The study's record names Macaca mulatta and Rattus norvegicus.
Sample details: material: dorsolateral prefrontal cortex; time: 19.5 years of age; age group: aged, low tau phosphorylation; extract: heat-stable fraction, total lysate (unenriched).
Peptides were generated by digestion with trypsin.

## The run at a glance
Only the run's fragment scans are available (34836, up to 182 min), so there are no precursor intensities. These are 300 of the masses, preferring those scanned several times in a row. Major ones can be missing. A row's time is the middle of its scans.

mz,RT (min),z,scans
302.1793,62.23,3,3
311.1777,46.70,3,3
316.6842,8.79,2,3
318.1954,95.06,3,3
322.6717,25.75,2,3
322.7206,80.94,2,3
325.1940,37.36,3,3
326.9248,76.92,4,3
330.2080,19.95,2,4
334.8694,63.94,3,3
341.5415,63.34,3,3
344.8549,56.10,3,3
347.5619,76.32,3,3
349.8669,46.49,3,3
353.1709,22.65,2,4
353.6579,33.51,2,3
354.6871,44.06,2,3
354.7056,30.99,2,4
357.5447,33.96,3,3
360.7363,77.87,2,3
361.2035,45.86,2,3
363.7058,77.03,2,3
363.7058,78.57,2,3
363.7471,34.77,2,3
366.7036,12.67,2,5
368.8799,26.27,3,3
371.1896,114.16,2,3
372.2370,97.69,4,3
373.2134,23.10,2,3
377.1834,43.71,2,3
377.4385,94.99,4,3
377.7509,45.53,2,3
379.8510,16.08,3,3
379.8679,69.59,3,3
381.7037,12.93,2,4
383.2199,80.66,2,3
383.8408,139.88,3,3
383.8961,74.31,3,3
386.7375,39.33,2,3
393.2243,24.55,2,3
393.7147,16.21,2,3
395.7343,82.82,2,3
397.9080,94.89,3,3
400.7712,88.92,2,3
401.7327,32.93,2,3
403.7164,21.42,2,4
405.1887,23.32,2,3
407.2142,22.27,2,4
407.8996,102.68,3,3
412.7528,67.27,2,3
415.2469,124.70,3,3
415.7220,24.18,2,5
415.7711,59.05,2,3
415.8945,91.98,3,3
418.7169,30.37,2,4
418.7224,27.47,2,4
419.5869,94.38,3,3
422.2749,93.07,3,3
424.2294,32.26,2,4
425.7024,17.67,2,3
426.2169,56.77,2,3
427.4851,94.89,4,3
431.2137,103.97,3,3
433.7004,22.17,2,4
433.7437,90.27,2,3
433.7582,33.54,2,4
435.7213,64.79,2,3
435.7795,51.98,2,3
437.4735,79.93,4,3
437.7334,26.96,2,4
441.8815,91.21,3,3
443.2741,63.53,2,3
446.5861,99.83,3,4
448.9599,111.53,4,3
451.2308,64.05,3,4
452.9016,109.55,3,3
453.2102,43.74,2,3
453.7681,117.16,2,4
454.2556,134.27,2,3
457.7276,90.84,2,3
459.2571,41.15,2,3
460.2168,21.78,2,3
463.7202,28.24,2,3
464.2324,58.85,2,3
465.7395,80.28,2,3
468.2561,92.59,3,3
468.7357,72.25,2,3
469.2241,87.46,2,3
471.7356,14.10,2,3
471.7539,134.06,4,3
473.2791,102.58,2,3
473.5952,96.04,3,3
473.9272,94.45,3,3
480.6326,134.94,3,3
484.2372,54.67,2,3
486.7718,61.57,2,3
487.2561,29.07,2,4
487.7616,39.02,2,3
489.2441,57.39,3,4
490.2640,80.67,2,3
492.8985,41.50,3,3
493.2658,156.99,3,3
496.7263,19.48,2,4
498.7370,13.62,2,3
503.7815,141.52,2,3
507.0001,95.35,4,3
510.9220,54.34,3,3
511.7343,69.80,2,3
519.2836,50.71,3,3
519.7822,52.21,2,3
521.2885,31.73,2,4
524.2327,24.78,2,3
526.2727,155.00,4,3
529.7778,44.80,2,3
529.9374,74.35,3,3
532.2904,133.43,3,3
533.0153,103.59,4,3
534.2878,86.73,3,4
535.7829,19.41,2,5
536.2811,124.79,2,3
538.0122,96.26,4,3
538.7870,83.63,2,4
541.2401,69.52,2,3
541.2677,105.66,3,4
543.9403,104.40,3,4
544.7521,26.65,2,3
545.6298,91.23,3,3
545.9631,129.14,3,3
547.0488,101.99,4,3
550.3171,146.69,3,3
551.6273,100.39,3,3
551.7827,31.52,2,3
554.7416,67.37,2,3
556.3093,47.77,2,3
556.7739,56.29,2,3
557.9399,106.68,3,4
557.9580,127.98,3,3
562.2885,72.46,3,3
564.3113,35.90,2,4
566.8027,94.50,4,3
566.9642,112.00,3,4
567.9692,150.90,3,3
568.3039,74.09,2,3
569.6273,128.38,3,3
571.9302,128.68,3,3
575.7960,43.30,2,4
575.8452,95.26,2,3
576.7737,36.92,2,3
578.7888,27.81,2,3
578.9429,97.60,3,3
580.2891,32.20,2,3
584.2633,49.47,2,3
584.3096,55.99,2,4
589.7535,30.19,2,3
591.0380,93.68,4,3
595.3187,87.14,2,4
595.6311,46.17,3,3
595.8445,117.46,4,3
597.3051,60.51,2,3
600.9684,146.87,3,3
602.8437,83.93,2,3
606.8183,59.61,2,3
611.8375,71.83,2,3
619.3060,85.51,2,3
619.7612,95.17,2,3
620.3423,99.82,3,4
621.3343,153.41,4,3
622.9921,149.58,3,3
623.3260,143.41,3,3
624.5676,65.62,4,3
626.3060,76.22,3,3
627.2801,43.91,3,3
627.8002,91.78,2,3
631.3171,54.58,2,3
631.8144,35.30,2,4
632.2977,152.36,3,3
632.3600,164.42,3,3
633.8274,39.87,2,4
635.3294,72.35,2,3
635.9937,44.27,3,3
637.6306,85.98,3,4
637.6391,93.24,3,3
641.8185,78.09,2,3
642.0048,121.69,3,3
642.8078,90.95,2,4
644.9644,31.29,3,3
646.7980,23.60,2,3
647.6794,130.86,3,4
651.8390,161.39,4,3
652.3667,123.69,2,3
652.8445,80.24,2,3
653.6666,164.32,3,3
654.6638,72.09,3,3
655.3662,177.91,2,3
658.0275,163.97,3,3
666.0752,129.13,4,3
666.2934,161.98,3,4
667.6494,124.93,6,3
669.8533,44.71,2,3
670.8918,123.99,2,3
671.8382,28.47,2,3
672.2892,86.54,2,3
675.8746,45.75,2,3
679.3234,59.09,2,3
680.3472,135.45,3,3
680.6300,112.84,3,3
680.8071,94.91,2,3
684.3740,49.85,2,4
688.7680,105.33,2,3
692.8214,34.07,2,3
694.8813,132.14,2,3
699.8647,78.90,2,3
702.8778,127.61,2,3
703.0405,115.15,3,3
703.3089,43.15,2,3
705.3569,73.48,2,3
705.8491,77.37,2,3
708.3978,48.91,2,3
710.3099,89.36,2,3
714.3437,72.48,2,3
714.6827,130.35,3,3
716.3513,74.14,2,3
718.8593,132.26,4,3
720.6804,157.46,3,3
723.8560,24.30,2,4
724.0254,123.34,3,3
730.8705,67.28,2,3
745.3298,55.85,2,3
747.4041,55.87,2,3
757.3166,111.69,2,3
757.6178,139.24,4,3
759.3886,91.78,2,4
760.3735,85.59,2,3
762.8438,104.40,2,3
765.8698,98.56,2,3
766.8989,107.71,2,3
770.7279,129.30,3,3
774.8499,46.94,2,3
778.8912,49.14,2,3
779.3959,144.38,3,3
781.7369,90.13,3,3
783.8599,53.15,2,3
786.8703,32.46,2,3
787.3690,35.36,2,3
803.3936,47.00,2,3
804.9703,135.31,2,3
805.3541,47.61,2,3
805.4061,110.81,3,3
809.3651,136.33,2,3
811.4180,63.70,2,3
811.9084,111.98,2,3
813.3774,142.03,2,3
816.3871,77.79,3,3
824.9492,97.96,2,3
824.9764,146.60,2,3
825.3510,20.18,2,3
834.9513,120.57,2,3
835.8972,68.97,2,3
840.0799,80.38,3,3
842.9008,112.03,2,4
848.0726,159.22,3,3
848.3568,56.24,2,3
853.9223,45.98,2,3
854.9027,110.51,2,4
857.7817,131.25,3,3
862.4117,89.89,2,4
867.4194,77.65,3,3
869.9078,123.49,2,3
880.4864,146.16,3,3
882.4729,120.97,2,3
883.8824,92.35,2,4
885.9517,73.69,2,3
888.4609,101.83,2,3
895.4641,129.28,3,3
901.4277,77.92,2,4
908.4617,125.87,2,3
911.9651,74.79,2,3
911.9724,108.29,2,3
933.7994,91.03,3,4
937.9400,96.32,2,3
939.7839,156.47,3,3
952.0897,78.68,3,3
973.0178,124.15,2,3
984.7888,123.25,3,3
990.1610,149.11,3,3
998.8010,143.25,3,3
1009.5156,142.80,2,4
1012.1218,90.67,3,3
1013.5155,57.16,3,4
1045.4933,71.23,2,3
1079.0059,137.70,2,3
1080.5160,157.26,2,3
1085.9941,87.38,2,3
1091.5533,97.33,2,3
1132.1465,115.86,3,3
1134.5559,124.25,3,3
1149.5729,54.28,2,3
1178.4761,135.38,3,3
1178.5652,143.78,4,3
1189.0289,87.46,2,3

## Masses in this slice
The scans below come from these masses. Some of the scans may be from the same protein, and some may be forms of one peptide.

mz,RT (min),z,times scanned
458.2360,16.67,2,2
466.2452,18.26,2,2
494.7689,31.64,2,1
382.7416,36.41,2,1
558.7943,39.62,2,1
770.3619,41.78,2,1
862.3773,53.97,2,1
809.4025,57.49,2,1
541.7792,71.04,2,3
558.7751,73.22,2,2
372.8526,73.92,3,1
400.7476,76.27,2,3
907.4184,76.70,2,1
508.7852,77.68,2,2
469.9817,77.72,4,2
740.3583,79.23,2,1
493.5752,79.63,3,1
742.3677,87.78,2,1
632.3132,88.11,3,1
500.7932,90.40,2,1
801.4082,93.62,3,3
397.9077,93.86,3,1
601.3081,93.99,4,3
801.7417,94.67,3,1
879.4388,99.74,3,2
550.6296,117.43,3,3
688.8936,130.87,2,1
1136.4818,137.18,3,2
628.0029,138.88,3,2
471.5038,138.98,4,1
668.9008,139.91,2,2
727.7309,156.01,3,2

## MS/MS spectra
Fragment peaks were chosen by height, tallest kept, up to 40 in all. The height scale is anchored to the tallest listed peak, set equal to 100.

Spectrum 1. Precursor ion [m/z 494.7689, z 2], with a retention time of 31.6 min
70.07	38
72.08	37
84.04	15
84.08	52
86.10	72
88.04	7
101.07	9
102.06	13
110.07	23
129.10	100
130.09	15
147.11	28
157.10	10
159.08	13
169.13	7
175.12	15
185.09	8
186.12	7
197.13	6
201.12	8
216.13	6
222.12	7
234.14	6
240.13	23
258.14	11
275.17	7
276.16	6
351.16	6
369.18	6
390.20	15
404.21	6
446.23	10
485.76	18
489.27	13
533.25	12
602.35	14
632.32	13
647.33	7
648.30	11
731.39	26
Fragment annotation:
y1	147.11
y2	276.16
y3	390.20
y4	489.27
y5	602.35
y6	731.39
b2	258.14
y1-H2O	129.10
y1-NH3	130.09
b2-H2O	240.13
b3-H2O	369.18
a1	102.06
precursor-H2O++	485.76
imm. V	72.08
imm. E-H2O	84.04
imm. K-NH3	84.08
imm. L/I	86.10
Candidate: EKELVNEK, probability 99%
From: Early endosome antigen 1 (EEA1, A0A5F7ZEM7)
Probable second peptide in the scan: EEVVEEGAK, charge 2, m/z 495.25; its peaks: y3 275.17, y4 404.21, y5 533.25, y6 632.32

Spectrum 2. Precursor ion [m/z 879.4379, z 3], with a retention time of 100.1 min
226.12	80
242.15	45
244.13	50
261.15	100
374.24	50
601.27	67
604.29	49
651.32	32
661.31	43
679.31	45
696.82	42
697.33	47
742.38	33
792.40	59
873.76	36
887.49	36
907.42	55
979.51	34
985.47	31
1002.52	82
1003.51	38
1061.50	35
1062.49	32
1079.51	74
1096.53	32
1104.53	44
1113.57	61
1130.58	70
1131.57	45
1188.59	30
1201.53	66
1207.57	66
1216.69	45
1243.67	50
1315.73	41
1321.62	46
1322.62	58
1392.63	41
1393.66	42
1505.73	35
Fragment annotation:
y2	261.15
y3	374.24
y7	887.49
y8	1002.52
y9	1130.58
y10	1243.67
b6	679.31
b7	792.40
b8	907.42
b10	1079.51
b11	1207.57
b11++	604.29
b12	1321.62
b12++	661.31
b13	1392.63
b13++	696.82
b14	1505.73
y2-NH3	244.13
y6-NH3	742.38
b10-H2O	1061.50
b10-NH3	1062.49
a6	651.32
int. LQ	242.15
b13++ M+1	697.33
b12 M+1	1322.62
Candidate: ADLQNHLDTAQNALQDKQQELNK selected as M+1, probability 85%
From: Early endosome antigen 1 (EEA1, A0A5F7ZEM7)

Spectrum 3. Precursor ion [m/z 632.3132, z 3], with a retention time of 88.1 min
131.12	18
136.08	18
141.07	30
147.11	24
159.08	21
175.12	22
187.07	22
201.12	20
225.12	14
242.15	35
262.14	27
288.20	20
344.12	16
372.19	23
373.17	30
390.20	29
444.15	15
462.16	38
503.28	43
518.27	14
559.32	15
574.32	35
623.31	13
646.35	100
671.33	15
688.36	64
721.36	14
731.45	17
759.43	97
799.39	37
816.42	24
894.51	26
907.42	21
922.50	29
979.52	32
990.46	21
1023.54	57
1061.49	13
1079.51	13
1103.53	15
Fragment annotation:
y1	147.11
y2	262.14
y3	390.20
y4	503.28
y5	574.32
y6	688.36
y7	816.42
y10	1103.53
b2	187.07
b8	907.42
b10	1079.51
y3-H2O	372.19
y3-NH3	373.17
y6-NH3	671.33
y7-NH3	799.39
b9-H2O	990.46
b10-H2O	1061.49
a2	159.08
int. LQ	242.15
Candidate: ADLQNHLDTAQNALQDK, probability 99%
From: Early endosome antigen 1 (EEA1, A0A5F7ZEM7)
Probable second peptide in the scan: DGNGYISAAELR, charge 2, m/z 633.31; its peaks: y1 175.12, y2 288.20, b4 344.12, y5 559.32, y6 646.35, y7 759.43, y8 922.50, y9 979.52

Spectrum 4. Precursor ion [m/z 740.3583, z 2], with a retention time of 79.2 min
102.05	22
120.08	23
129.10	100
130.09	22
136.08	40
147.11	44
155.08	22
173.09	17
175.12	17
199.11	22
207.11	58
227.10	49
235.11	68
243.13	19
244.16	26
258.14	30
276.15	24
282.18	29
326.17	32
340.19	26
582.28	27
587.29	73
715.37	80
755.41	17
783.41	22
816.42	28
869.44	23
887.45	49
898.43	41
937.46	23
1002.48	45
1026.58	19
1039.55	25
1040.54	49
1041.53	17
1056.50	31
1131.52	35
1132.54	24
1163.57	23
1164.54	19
Fragment annotation:
y1	147.11
y2	276.15
y6	715.37
y7	816.42
y8	887.45
y9	1002.48
y10	1131.52
b2	235.11
y1-H2O	129.10
y1-NH3	130.09
y2-H2O	258.14
y8-H2O	869.44
a2	207.11
imm. E	102.05
imm. F	120.08
Candidate: SFLEDATPARDEK selected as M+1, probability 99%
From: Rab-like protein 6 (C9orf86, I0FT90)

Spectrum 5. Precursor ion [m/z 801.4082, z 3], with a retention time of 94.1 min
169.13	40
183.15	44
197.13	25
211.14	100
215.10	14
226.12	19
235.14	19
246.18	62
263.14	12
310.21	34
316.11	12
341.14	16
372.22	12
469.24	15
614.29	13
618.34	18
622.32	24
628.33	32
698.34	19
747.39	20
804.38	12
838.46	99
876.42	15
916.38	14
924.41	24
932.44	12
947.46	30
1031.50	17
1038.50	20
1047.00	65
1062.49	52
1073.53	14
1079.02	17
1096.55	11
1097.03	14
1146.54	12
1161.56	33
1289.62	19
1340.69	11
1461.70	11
Fragment annotation:
y2	246.18
y5	618.34
y6	747.39
y7	876.42
y8	947.46
y9	1062.49
y10	1161.56
y11	1289.62
y13	1461.70
y18++	1047.00
y18+++	698.34
b2	211.14
b3	310.21
b19++	1079.02
y18-NH3++	1038.50
a2	183.15
int. PV-CO	169.13
int. PV	197.13
int. VD	215.10
int. PQ	226.12
int. DAE	316.11
int. PQD	341.14
int. PQDK	469.24
Candidate: IPVPQDKYTAQVDAEEKEDVK, probability 99%
From: ATP synthase peripheral stalk subunit d, mitochondrial (ATP5PD, F6PTU2)

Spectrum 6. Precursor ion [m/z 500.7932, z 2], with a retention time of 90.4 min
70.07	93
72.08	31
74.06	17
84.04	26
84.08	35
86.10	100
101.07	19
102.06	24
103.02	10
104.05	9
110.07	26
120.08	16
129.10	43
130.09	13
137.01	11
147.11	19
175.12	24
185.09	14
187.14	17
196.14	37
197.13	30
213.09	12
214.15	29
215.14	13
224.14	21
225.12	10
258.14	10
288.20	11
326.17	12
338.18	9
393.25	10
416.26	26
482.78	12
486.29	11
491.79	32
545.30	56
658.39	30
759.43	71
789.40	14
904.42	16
Fragment annotation:
y1	175.12
y2	288.20
y3	416.26
y4	545.30
y5	658.39
y6	759.43
b2-H2O	224.14
b2-NH3	225.12
b3-NH3	326.17
a1	101.07
a2	214.15
precursor-H2O++	491.79
int. LT-CO	187.14
int. LT-H2O	197.13
int. LT	215.14
imm. T	74.06
imm. E-H2O	84.04
imm. L/I	86.10
imm. E	102.06
Candidate: QLTLEQLR, probability 99%
From: Coiled-coil domain containing 6 (CCDC6, A0A1D5RKH8)

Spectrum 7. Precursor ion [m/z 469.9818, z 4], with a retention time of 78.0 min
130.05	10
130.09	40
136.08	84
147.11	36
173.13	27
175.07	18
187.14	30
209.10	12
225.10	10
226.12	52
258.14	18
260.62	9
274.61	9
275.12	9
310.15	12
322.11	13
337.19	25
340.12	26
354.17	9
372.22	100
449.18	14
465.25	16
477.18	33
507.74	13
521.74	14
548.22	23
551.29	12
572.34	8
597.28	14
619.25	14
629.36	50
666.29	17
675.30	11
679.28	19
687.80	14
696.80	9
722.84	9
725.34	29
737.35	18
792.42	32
Fragment annotation:
y1	147.11
y3	372.22
y5	572.34
y6	629.36
y7	792.42
y8++	465.25
y10++	551.29
b3	340.12
b4	477.18
b5	548.22
b5++	274.61
b6	619.25
y1-NH3	130.09
y2-NH3	258.14
b3-H2O	322.11
b13-NH3++	687.80
a2	175.07
int. HA	209.10
int. SH	225.10
int. PQ	226.12
int. HH	275.12
int. TAH	310.15
imm. Y	136.08
Candidate: DSHHAARTAHYGSLPQK selected as M+1, probability 90%
From: Myelin basic protein (EGK_09789, A0A8J8YSG1)

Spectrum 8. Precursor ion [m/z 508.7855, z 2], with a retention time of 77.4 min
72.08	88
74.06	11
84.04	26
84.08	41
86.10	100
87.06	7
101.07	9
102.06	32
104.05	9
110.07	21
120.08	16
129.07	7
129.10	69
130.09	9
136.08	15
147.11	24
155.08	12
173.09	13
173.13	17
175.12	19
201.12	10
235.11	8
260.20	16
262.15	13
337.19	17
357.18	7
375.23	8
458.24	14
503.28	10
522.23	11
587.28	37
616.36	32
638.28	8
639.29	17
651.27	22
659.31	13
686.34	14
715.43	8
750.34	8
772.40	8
Fragment annotation:
y1	147.11
y2	260.20
y3	375.23
y4	503.28
y5	616.36
y6	715.43
y1-H2O	129.10
y1-NH3	130.09
a1	102.06
a2	173.09
int. TV-CO	173.13
int. TV	201.12
int. IQD	357.18
imm. V	72.08
imm. T	74.06
imm. E-H2O	84.04
imm. K-NH3	84.08
imm. L/I	86.10
imm. Q	101.07
Candidate: EATVIQDLK, probability 99%
From: Early endosome antigen 1 (EEA1, A0A5F7ZEM7)
Probable second peptide in the scan: VKEGMNIVEAM(ox)ER, charge 3, m/z 507.92; its peaks: y1 175.12, y4 522.23, y5 651.27, b6 659.31, y6 750.34, b7 772.40

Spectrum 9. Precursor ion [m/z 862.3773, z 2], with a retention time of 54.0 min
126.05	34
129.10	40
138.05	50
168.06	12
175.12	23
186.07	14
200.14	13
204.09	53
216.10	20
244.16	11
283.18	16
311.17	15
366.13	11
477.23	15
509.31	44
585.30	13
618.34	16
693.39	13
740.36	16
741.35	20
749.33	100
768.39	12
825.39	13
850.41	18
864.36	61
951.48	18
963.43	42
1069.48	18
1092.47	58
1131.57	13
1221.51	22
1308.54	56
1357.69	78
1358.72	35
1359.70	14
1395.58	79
Fragment annotation:
y1	175.12
y4	477.23
y7	749.33
y8	864.36
y9	963.43
y10	1092.47
y11	1221.51
y12	1308.54
y13	1395.58
b3	216.10
b4-H2O	311.17
Candidate: AGSISSEEVDGSQGNMR, probability 99%
From: Biorientation of chromosomes in cell division 1 like 1 (BOD1L1, A0A1D5QXB9)

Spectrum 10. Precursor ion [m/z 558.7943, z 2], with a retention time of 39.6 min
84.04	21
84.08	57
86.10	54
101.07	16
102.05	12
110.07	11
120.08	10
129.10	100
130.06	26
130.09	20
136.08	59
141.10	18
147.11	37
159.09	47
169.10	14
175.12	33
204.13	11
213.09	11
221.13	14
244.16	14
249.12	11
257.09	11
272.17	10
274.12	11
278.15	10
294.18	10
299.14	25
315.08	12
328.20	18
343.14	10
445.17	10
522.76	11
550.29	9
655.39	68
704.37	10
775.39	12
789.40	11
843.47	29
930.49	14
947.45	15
Fragment annotation:
y1	175.12
y2	272.17
y6	655.39
y6++	328.20
y8	843.47
b2	274.12
b3-H2O	343.14
imm. K-NH3	84.08
imm. W	159.09
Candidate: WSSTPASKPR, probability 99%
From: Rab-like protein 6 (C9orf86, I0FT90)

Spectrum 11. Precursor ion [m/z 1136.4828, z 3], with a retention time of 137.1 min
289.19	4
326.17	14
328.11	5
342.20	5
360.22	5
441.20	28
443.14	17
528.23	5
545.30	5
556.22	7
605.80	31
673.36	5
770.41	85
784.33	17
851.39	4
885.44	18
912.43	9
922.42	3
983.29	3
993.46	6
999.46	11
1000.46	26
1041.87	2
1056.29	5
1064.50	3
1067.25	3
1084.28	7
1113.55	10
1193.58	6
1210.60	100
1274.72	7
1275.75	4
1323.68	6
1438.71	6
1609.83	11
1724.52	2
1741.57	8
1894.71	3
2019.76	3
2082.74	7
Fragment annotation: no assignments
Candidate: not identified

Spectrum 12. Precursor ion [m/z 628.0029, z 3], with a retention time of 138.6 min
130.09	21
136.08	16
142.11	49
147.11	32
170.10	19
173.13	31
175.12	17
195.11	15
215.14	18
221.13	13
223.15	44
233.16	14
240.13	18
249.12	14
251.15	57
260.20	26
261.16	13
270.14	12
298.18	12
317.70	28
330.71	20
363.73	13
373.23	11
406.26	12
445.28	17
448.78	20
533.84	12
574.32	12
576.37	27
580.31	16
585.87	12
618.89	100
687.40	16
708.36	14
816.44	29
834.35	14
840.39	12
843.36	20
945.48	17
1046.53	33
Fragment annotation:
y1	147.11
y2	260.20
y4	445.28
y5	574.32
y6	687.40
y7	816.44
y8	945.48
y9	1046.53
b2	251.15
b5	580.31
b6	708.36
y1-NH3	130.09
a2	223.15
Candidate: HLSLEQKTEELEGQIK, probability 99%
From: Early endosome antigen 1 (EEA1, A0A5F7ZEM7)

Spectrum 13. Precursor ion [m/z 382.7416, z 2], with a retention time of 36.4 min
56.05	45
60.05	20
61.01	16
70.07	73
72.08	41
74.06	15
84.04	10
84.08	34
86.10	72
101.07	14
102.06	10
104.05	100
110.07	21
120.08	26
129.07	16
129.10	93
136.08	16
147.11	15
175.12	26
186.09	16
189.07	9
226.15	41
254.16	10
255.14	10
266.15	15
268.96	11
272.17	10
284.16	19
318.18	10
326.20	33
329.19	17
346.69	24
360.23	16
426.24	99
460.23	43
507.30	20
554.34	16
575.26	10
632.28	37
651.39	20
Fragment annotation:
y1	175.12
y2	272.17
y3	329.19
y4	426.24
y5	554.34
y6	651.39
y6++	326.20
y2-NH3	255.14
imm. P	70.07
imm. K-NH3	84.08
imm. L/I	86.10
Candidate: IPKPGPR, probability 98%
From: NADH dehydrogenase [ubiquinone] flavoprotein 2, mitochondrial (NDUFV2, A0A5F8ACD4)

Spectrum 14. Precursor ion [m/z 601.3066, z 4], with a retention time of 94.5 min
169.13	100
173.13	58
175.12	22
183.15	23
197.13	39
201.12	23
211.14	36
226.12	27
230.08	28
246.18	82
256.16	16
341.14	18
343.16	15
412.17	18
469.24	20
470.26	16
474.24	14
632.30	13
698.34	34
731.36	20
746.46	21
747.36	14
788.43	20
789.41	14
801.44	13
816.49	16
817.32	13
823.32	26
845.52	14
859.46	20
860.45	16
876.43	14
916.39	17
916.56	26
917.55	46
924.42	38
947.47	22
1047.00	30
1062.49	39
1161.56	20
The same neutral mass as scan 5, at another charge and at about the same time. Recurring here: that scan's b2, y2, y7, y8, y9, y10, y18++ and y18+++.
Fragment annotation:
y2	246.18
y7	876.43
y8	947.47
y8++	474.24
y9	1062.49
y10	1161.56
y13++	731.36
y18++	1047.00
y18+++	698.34
b2	211.14
a2	183.15
int. PQD	341.14
int. QVD	343.16
int. PQDK	469.24
int. PQDKY	632.30
Candidate: IPVPQDKYTAQVDAEEKEDVK, probability 90%
From: ATP synthase peripheral stalk subunit d, mitochondrial (ATP5PD, F6PTU2)

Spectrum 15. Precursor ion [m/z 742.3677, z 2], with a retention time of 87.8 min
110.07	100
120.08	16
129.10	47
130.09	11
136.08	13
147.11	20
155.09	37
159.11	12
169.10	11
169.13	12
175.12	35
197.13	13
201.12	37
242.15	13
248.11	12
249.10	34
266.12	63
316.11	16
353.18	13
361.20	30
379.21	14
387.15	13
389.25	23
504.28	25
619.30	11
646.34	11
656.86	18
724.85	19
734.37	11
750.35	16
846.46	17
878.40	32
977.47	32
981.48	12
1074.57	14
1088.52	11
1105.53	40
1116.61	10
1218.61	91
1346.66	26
Fragment annotation:
y1	175.12
y3	389.25
y4	504.28
y5	619.30
y6	750.35
y7	878.40
y8	977.47
y9	1105.53
y10	1218.61
y11	1346.66
b2	266.12
b3	379.21
b2-H2O	248.11
b2-NH3	249.10
b3-H2O	361.20
int. QL	242.15
imm. H	110.07
Candidate: HQLQVQMDDTLR, probability 99%
From: Early endosome antigen 1 (EEA1, A0A5F7ZEM7)

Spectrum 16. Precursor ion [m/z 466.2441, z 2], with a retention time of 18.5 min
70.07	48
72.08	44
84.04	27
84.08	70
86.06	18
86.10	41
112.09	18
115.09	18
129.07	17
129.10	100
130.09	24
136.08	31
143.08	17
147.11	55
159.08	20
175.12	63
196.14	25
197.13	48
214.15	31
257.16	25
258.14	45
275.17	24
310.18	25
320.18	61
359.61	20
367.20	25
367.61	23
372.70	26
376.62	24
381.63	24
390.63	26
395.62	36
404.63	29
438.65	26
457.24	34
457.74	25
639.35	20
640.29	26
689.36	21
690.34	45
Fragment annotation:
y1	147.11
y2	275.17
y6	690.34
y1-H2O	129.10
y1-NH3	130.09
y2-H2O	257.16
y2-NH3	258.14
b6-NH3	640.29
a2	214.15
precursor-H2O++	457.24
precursor-NH3++	457.74
imm. Q-NH3	84.04
imm. K-NH3	84.08
imm. L/I	86.10
Candidate: QIGDKDQK, probability 90%
From: Early endosome antigen 1 (EEA1, A0A5F7ZEM7)

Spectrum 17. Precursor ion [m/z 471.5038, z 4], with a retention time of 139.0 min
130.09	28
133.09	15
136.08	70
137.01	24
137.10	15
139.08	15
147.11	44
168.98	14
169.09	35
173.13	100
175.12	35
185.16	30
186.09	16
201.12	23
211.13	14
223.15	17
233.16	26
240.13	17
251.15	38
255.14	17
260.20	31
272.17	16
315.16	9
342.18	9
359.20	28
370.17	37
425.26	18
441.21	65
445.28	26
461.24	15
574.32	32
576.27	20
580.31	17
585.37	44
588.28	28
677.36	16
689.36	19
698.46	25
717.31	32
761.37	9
Fragment annotation:
y1	147.11
y2	260.20
y4	445.28
y5	574.32
b2	251.15
b5	580.31
y1-NH3	130.09
a2	223.15
Candidate: HLSLEQKTEELEGQIK selected as M+1, probability 90%
From: Early endosome antigen 1 (EEA1, A0A5F7ZEM7)

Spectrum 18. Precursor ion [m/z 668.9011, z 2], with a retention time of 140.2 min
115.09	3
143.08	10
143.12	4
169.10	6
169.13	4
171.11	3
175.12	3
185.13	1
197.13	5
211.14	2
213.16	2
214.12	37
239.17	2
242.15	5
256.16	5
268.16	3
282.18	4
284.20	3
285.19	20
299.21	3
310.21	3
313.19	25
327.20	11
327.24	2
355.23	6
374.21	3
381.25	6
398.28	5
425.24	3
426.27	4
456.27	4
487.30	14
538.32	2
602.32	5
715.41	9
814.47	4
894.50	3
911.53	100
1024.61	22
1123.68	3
Fragment annotation:
y1	175.12
y3	374.21
y4	487.30
y5	602.32
y6	715.41
y7	814.47
y8	911.53
y8++	456.27
y9	1024.61
y10	1123.68
b2	143.08
b3	214.12
b4	313.19
b5	426.27
y8-NH3	894.50
a2	115.09
a4	285.19
a5	398.28
int. AV-CO	143.12
int. PV-CO	169.13
int. AV	171.11
int. LA	185.13
int. PV	197.13
int. LP	211.14
int. VL	213.16
int. AAV	242.15
int. AVL	284.20
int. VLP	310.21
int. AAVL	355.23
int. AVLP	381.25
int. PVLD	425.24
int. PVLDL	538.32
Candidate: AAAVLPVLDLAQR, probability 99%
From: NADH dehydrogenase [ubiquinone] flavoprotein 2, mitochondrial (NDUFV2, A0A5F8ACD4)

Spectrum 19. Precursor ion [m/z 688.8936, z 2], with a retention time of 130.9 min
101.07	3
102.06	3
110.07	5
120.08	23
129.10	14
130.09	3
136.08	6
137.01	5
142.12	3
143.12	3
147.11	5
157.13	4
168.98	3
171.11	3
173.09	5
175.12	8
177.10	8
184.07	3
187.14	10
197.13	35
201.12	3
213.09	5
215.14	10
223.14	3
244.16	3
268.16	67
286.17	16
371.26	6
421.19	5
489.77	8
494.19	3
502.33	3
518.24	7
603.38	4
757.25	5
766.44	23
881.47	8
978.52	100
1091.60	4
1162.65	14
Fragment annotation:
y1	175.12
y4	502.33
y5	603.38
y6	766.44
y7	881.47
y8	978.52
y8++	489.77
y9	1091.60
y10	1162.65
b2	215.14
b3	286.17
b2-H2O	197.13
b3-H2O	268.16
a2	187.14
int. TA	173.09
int. PD	213.09
imm. Y	136.08
Candidate: LTALPDYTLTLR, probability 99%
From: Neuroligin-3 (Nlgn3, Q62889, Rattus norvegicus)

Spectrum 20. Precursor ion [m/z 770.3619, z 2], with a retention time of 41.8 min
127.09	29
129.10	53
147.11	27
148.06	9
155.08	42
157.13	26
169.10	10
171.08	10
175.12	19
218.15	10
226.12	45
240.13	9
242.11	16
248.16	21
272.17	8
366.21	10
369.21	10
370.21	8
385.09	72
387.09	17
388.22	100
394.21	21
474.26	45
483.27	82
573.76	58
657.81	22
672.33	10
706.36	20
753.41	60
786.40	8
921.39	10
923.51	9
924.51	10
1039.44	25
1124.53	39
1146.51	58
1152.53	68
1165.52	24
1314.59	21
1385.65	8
Fragment annotation:
y1	147.11
y2	248.16
y4	474.26
y8	921.39
y10	1146.51
y10++	573.76
y12	1314.59
y12++	657.81
y13	1385.65
b2	155.08
b3	226.12
b5	394.21
y1-H2O	129.10
y6-H2O	672.33
a2	127.09
a5	366.21
int. APA	240.13
Candidate: GPAPAPQQCSEPETK, probability 99%
From: Rab-like protein 6 (C9orf86, I0FT90)

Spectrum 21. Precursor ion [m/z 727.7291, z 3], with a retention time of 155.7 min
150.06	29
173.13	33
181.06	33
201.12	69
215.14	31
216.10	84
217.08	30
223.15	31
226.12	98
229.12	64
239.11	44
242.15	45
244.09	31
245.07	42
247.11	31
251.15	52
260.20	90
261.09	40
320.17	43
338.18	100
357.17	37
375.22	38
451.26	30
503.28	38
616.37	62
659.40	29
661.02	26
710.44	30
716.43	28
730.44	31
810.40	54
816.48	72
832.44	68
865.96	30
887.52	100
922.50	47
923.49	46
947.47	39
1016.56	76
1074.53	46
Against scan 8, the neutral mass is about 1164.61 Da heavier. Recurring here: scan 8's y2, y3, y4 and y5.
Fragment annotation:
y2	260.20
y3	375.22
y4	503.28
y5	616.37
y7	816.48
y8	887.52
y9	1016.56
y15++	865.96
y16++	922.50
y17+++	661.02
b2	201.12
b3	338.18
b4	451.26
b7	810.40
b8	923.49
b3-H2O	320.17
a2	173.13
int. LT	215.14
int. QD-CO	216.10
int. HL-CO	223.15
int. DL	229.12
int. TH	239.11
int. IQ	242.15
int. QD	244.09
int. HL	251.15
int. ELN	357.17
Candidate: VTHLTEELNKEATVIQDLK, probability 99%
From: Early endosome antigen 1 (EEA1, A0A5F7ZEM7)

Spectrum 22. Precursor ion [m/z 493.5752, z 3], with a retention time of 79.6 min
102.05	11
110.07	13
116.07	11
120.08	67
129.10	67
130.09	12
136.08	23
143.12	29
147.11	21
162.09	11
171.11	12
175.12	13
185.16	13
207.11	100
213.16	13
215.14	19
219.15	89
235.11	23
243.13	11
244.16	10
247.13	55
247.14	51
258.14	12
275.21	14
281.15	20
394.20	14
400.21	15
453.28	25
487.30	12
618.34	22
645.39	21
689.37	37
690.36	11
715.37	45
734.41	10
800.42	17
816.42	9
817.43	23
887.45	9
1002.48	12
Fragment annotation:
y1	147.11
y6	715.37
y7	816.42
y8	887.45
y9	1002.48
b2	235.11
y1-H2O	129.10
y1-NH3	130.09
y2-H2O	258.14
a2	207.11
imm. E	102.05
imm. F	120.08
Candidate: SFLEDATPARDEK, probability 99%
From: Rab-like protein 6 (C9orf86, I0FT90)
Probable second peptide in the scan: GLQAMQLAR, charge 2, m/z 494.27; its peaks: b2 171.11, y1 175.12, y4 487.30, y5 618.34, y6 689.37, y7 817.43

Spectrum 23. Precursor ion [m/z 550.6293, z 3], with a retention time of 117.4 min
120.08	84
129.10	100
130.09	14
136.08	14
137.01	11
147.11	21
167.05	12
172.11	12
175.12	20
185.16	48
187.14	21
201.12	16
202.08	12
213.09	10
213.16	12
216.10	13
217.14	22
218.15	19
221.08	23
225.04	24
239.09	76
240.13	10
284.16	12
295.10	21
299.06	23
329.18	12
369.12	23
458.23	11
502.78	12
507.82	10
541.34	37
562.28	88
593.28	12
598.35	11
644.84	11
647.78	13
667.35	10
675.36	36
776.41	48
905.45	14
Fragment annotation:
y1	147.11
y2	218.15
y5	562.28
y6	675.36
y7	776.41
y8	905.45
b2	213.16
b5	598.35
y1-H2O	129.10
y1-NH3	130.09
y2-NH3	201.12
y3-H2O	329.18
y4-NH3	458.23
a2	185.16
int. SQ	216.10
imm. F	120.08
Candidate: VLKQEFETLSQEAK, probability 99%
From: Early endosome antigen 1 (EEA1, A0A5F7ZEM7)

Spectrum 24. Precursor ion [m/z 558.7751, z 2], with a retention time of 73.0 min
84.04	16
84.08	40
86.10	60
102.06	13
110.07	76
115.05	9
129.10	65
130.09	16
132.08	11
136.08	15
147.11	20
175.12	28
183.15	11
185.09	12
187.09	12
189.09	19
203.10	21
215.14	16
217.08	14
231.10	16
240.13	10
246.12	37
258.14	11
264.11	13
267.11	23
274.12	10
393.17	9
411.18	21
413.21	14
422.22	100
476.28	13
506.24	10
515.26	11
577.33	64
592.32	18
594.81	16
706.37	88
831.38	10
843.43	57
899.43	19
Fragment annotation:
y1	175.12
y4	476.28
y5	577.33
y6	706.37
y7	843.43
y7++	422.22
y8++	515.26
b2	274.12
b3	411.18
y7-H2O++	413.21
b3-H2O	393.17
a2	246.12
int. TS	189.09
int. ET-CO	203.10
int. TL	215.14
int. ET	231.10
int. HE	267.11
imm. E-H2O	84.04
imm. L/I	86.10
imm. E	102.06
imm. H	110.07
Candidate: SWHETLTSR, probability 99%
From: ATP synthase peripheral stalk subunit d, mitochondrial (ATP5PD, F6PTU2)

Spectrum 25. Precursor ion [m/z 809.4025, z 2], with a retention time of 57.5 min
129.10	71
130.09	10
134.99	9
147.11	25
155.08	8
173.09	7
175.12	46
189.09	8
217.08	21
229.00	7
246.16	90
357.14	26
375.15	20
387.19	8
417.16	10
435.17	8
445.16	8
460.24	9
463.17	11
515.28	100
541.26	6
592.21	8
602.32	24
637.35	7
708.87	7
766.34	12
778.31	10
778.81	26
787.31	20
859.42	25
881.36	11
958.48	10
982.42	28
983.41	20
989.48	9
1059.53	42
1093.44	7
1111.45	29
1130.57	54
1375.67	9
Fragment annotation:
y1	147.11
y5	515.28
y6	602.32
y8	859.42
y9	958.48
y10	1059.53
y11	1130.57
b2	217.08
b4	375.15
y1-H2O	129.10
y1-NH3	130.09
b4-H2O	357.14
b6-H2O	541.26
a2	189.09
int. AT-H2O	155.08
int. AT	173.09
int. DTGI	387.19
Candidate: TDTGIATVEQSPPSSK, probability 99%
From: Biorientation of chromosomes in cell division 1 like 1 (BOD1L1, A0A1D5QXB9)

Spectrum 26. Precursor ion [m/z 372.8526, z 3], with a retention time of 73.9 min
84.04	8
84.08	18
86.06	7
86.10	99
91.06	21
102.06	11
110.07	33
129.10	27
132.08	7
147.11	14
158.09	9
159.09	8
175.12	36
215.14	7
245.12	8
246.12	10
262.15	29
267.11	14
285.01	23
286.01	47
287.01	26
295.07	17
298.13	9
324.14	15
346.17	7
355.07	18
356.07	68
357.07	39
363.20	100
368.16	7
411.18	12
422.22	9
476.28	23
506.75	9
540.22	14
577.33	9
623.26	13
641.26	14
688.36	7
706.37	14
The same neutral mass as scan 24, at another charge. The peaks in common include that scan's b3, y1, y4, y5, y6 and y7++.
Fragment annotation:
y1	175.12
y2	262.15
y3	363.20
y4	476.28
y5	577.33
y6	706.37
y7++	422.22
b3	411.18
b4	540.22
b5	641.26
y1-NH3	158.09
y2-NH3	245.12
y3-NH3	346.17
y6-H2O	688.36
y8-NH3++	506.75
b5-H2O	623.26
a2	246.12
int. TL	215.14
int. HE	267.11
int. WH	324.14
int. HET	368.16
imm. E-H2O	84.04
imm. L/I	86.10
imm. E	102.06
imm. H	110.07
imm. W	159.09
Candidate: SWHETLTSR, probability 99%
From: ATP synthase peripheral stalk subunit d, mitochondrial (ATP5PD, F6PTU2)

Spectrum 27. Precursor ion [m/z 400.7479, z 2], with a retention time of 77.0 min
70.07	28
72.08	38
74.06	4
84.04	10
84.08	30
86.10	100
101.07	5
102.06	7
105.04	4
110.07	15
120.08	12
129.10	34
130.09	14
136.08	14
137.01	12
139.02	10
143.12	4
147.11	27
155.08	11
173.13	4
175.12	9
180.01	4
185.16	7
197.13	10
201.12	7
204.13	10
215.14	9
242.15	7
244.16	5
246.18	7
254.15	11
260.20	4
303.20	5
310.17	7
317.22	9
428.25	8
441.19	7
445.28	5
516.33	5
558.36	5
Fragment annotation:
y1	147.11
y2	204.13
y3	317.22
y4	445.28
y5	558.36
y1-H2O	129.10
y1-NH3	130.09
y4-NH3	428.25
a1	102.06
a2	215.14
imm. E-H2O	84.04
imm. K-NH3	84.08
imm. L/I	86.10
imm. Q	101.07
Candidate: ELIQLGK, probability 90%

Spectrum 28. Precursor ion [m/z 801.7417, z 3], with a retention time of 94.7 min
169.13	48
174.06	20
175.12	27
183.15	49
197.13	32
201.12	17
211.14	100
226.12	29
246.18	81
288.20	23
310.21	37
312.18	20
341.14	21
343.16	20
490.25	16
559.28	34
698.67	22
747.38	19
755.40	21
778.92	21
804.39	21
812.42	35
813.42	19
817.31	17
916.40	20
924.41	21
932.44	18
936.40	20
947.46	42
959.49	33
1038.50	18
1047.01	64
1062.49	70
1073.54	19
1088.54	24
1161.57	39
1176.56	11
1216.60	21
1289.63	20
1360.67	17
Fragment annotation:
y2	246.18
y4	490.25
y6	747.38
y8	947.46
y9	1062.49
y10	1161.57
y11	1289.63
y12	1360.67
y18++	1047.01
b2	211.14
b3	310.21
y14-NH3++	804.39
y18-NH3++	1038.50
a2	183.15
int. PV-CO	169.13
int. PV	197.13
int. PQ	226.12
int. PQD	341.14
int. QVD	343.16
Candidate: IPVPQDKYTAQVDAEEKEDVK selected as M+1, probability 90%
From: ATP synthase peripheral stalk subunit d, mitochondrial (ATP5PD, F6PTU2)

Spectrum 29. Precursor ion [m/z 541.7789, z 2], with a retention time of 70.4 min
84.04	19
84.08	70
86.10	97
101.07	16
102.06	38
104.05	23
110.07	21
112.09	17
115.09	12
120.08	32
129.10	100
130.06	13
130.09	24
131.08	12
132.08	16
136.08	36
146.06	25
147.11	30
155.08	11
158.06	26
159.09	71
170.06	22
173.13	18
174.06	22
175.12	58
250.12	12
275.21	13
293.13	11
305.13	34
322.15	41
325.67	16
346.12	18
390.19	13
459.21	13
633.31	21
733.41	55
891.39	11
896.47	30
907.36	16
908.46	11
Fragment annotation:
y1	147.11
y2	275.21
y6	733.41
y7	896.47
y1-H2O	129.10
y1-NH3	130.09
a2	322.15
int. SEE	346.12
int. SEEL	459.21
imm. E-H2O	84.04
imm. K-NH3	84.08
imm. L/I	86.10
imm. E	102.06
imm. Y	136.08
imm. W	159.09
Candidate: WYSEELKK, probability 99%
From: Early endosome antigen 1 (EEA1, A0A5F7ZEM7)

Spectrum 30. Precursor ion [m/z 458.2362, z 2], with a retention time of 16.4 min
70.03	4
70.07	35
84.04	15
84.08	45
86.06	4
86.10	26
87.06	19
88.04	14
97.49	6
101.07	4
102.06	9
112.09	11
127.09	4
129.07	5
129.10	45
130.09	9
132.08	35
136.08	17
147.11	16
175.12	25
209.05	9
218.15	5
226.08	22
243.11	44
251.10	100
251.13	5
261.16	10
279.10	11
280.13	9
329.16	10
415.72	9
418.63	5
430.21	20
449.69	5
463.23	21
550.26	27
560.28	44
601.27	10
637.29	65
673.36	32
Fragment annotation:
y1	147.11
y2	261.16
y5	560.28
y6	673.36
b2	243.11
y1-H2O	129.10
y1-NH3	130.09
b2-NH3	226.08
a1	87.06
imm. Q-NH3	84.04
imm. K-NH3	84.08
imm. L/I	86.10
imm. Q	101.07
Candidate: NQIGNQNK, probability 98%
From: Early endosome antigen 1 (EEA1, A0A5F7ZEM7)

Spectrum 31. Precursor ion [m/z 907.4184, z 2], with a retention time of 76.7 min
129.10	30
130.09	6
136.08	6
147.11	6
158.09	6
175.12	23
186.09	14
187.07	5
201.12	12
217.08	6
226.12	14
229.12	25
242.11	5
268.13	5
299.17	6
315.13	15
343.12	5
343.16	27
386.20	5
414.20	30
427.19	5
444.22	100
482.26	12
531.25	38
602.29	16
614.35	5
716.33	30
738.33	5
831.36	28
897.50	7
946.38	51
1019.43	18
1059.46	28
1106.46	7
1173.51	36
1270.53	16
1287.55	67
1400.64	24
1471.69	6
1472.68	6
Fragment annotation:
y1	175.12
y4	444.22
y5	531.25
y6	602.29
y7	716.33
y8	831.36
y9	946.38
y10	1059.46
y11	1173.51
y12	1287.55
y13	1400.64
b2	229.12
b3	343.16
b4	414.20
y1-NH3	158.09
y4-NH3	427.19
y12-NH3	1270.53
a2	201.12
a4	386.20
int. NA	186.09
int. SPG	242.11
int. NAL	299.17
int. ENA	315.13
Candidate: VENALNNLDDNASPGDR, probability 99%
From: Shroom family member 2 (SHROOM2, F7HNU4)

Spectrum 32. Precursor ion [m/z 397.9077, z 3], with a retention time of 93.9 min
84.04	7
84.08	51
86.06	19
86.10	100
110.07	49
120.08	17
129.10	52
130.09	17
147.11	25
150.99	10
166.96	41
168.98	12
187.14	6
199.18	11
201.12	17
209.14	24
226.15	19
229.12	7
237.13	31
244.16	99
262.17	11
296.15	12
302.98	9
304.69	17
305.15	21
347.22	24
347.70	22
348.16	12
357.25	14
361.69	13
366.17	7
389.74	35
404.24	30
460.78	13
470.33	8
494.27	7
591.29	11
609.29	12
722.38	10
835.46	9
Fragment annotation:
y1	147.11
y2	244.16
y3	357.25
y4	470.33
b2	237.13
b3	366.17
b4	494.27
b5	609.29
b5++	305.15
b6	722.38
b6++	361.69
b7	835.46
y1-H2O	129.10
y1-NH3	130.09
y2-H2O	226.15
b3-H2O	348.16
b5-H2O	591.29
b5-H2O++	296.15
a2	209.14
int. VE-CO	201.12
int. VE	229.12
imm. E-H2O	84.04
imm. K-NH3	84.08
imm. L/I	86.10
imm. H	110.07
Candidate: HVEKDILIPK, probability 99%
From: COX assembly mitochondrial protein (CMC1, H9FQG0)

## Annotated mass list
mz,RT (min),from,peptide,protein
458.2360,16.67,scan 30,NQIGNQNK,EEA1
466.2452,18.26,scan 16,QIGDKDQK,EEA1
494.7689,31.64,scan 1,EKELVNEK,EEA1
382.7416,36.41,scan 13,IPKPGPR,NDUFV2
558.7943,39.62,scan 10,WSSTPASKPR,C9orf86
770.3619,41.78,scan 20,GPAPAPQQCSEPETK,C9orf86
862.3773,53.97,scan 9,AGSISSEEVDGSQGNMR,BOD1L1
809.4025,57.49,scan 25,TDTGIATVEQSPPSSK,BOD1L1
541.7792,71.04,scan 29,WYSEELKK,EEA1
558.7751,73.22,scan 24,SWHETLTSR,ATP5PD
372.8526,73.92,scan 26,SWHETLTSR,ATP5PD
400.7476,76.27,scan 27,ELIQLGK,-
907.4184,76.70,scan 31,VENALNNLDDNASPGDR,SHROOM2
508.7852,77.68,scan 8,EATVIQDLK,EEA1
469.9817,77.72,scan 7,DSHHAARTAHYGSLPQK selected as M+1,Myelin basic protein (A0A8J8YSG1)
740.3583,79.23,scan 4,SFLEDATPARDEK selected as M+1,C9orf86
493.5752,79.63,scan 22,SFLEDATPARDEK,C9orf86
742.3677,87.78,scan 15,HQLQVQMDDTLR,EEA1
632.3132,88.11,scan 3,ADLQNHLDTAQNALQDK,EEA1
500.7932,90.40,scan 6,QLTLEQLR,CCDC6
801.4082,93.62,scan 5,IPVPQDKYTAQVDAEEKEDVK,ATP5PD
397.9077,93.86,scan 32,HVEKDILIPK,CMC1
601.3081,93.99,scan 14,IPVPQDKYTAQVDAEEKEDVK,ATP5PD
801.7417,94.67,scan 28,IPVPQDKYTAQVDAEEKEDVK selected as M+1,ATP5PD
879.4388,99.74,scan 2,ADLQNHLDTAQNALQDKQQELNK selected as M+1,EEA1
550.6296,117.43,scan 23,VLKQEFETLSQEAK,EEA1
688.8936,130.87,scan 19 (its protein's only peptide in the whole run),LTALPDYTLTLR,Nlgn3 (rests on one peptide)
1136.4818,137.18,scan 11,unknown,-
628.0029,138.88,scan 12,HLSLEQKTEELEGQIK,EEA1
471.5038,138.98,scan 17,HLSLEQKTEELEGQIK selected as M+1,EEA1
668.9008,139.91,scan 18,AAAVLPVLDLAQR,NDUFV2
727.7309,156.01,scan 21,VTHLTEELNKEATVIQDLK,EEA1

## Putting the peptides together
- Scans 1, 2, 3, 8, 12, 15, 16, 17, 21, 23, 29 and 30: 11 peptides of Early endosome antigen 1 (EEA1, A0A5F7ZEM7). These scans cover residues 146-153, 235-253, 559-566, 705-727, 760-775, 853-866, 941-952, 1110-1117 and 1158-1165 of its 1453 residues.
- Scans 4, 10, 20 and 22: 3 peptides of Rab-like protein 6 (C9orf86, I0FT90). These scans cover residues 402-414 and 483-507 of its 728 residues.
- Scans 5, 14, 24, 26 and 28: 2 peptides of ATP synthase peripheral stalk subunit d, mitochondrial (ATP5PD, F6PTU2). These scans cover residues 33-41 and 79-99 of its 161 residues.
- Scans 9 and 25: 2 peptides of Biorientation of chromosomes in cell division 1 like 1 (BOD1L1, A0A1D5QXB9). These scans cover residues 1697-1713 and 2892-2907 of its 3048 residues.
- Scans 13 and 18: 2 peptides of NADH dehydrogenase [ubiquinone] flavoprotein 2, mitochondrial (NDUFV2, A0A5F8ACD4). These scans cover residues 80-92 and 217-223 of its 253 residues.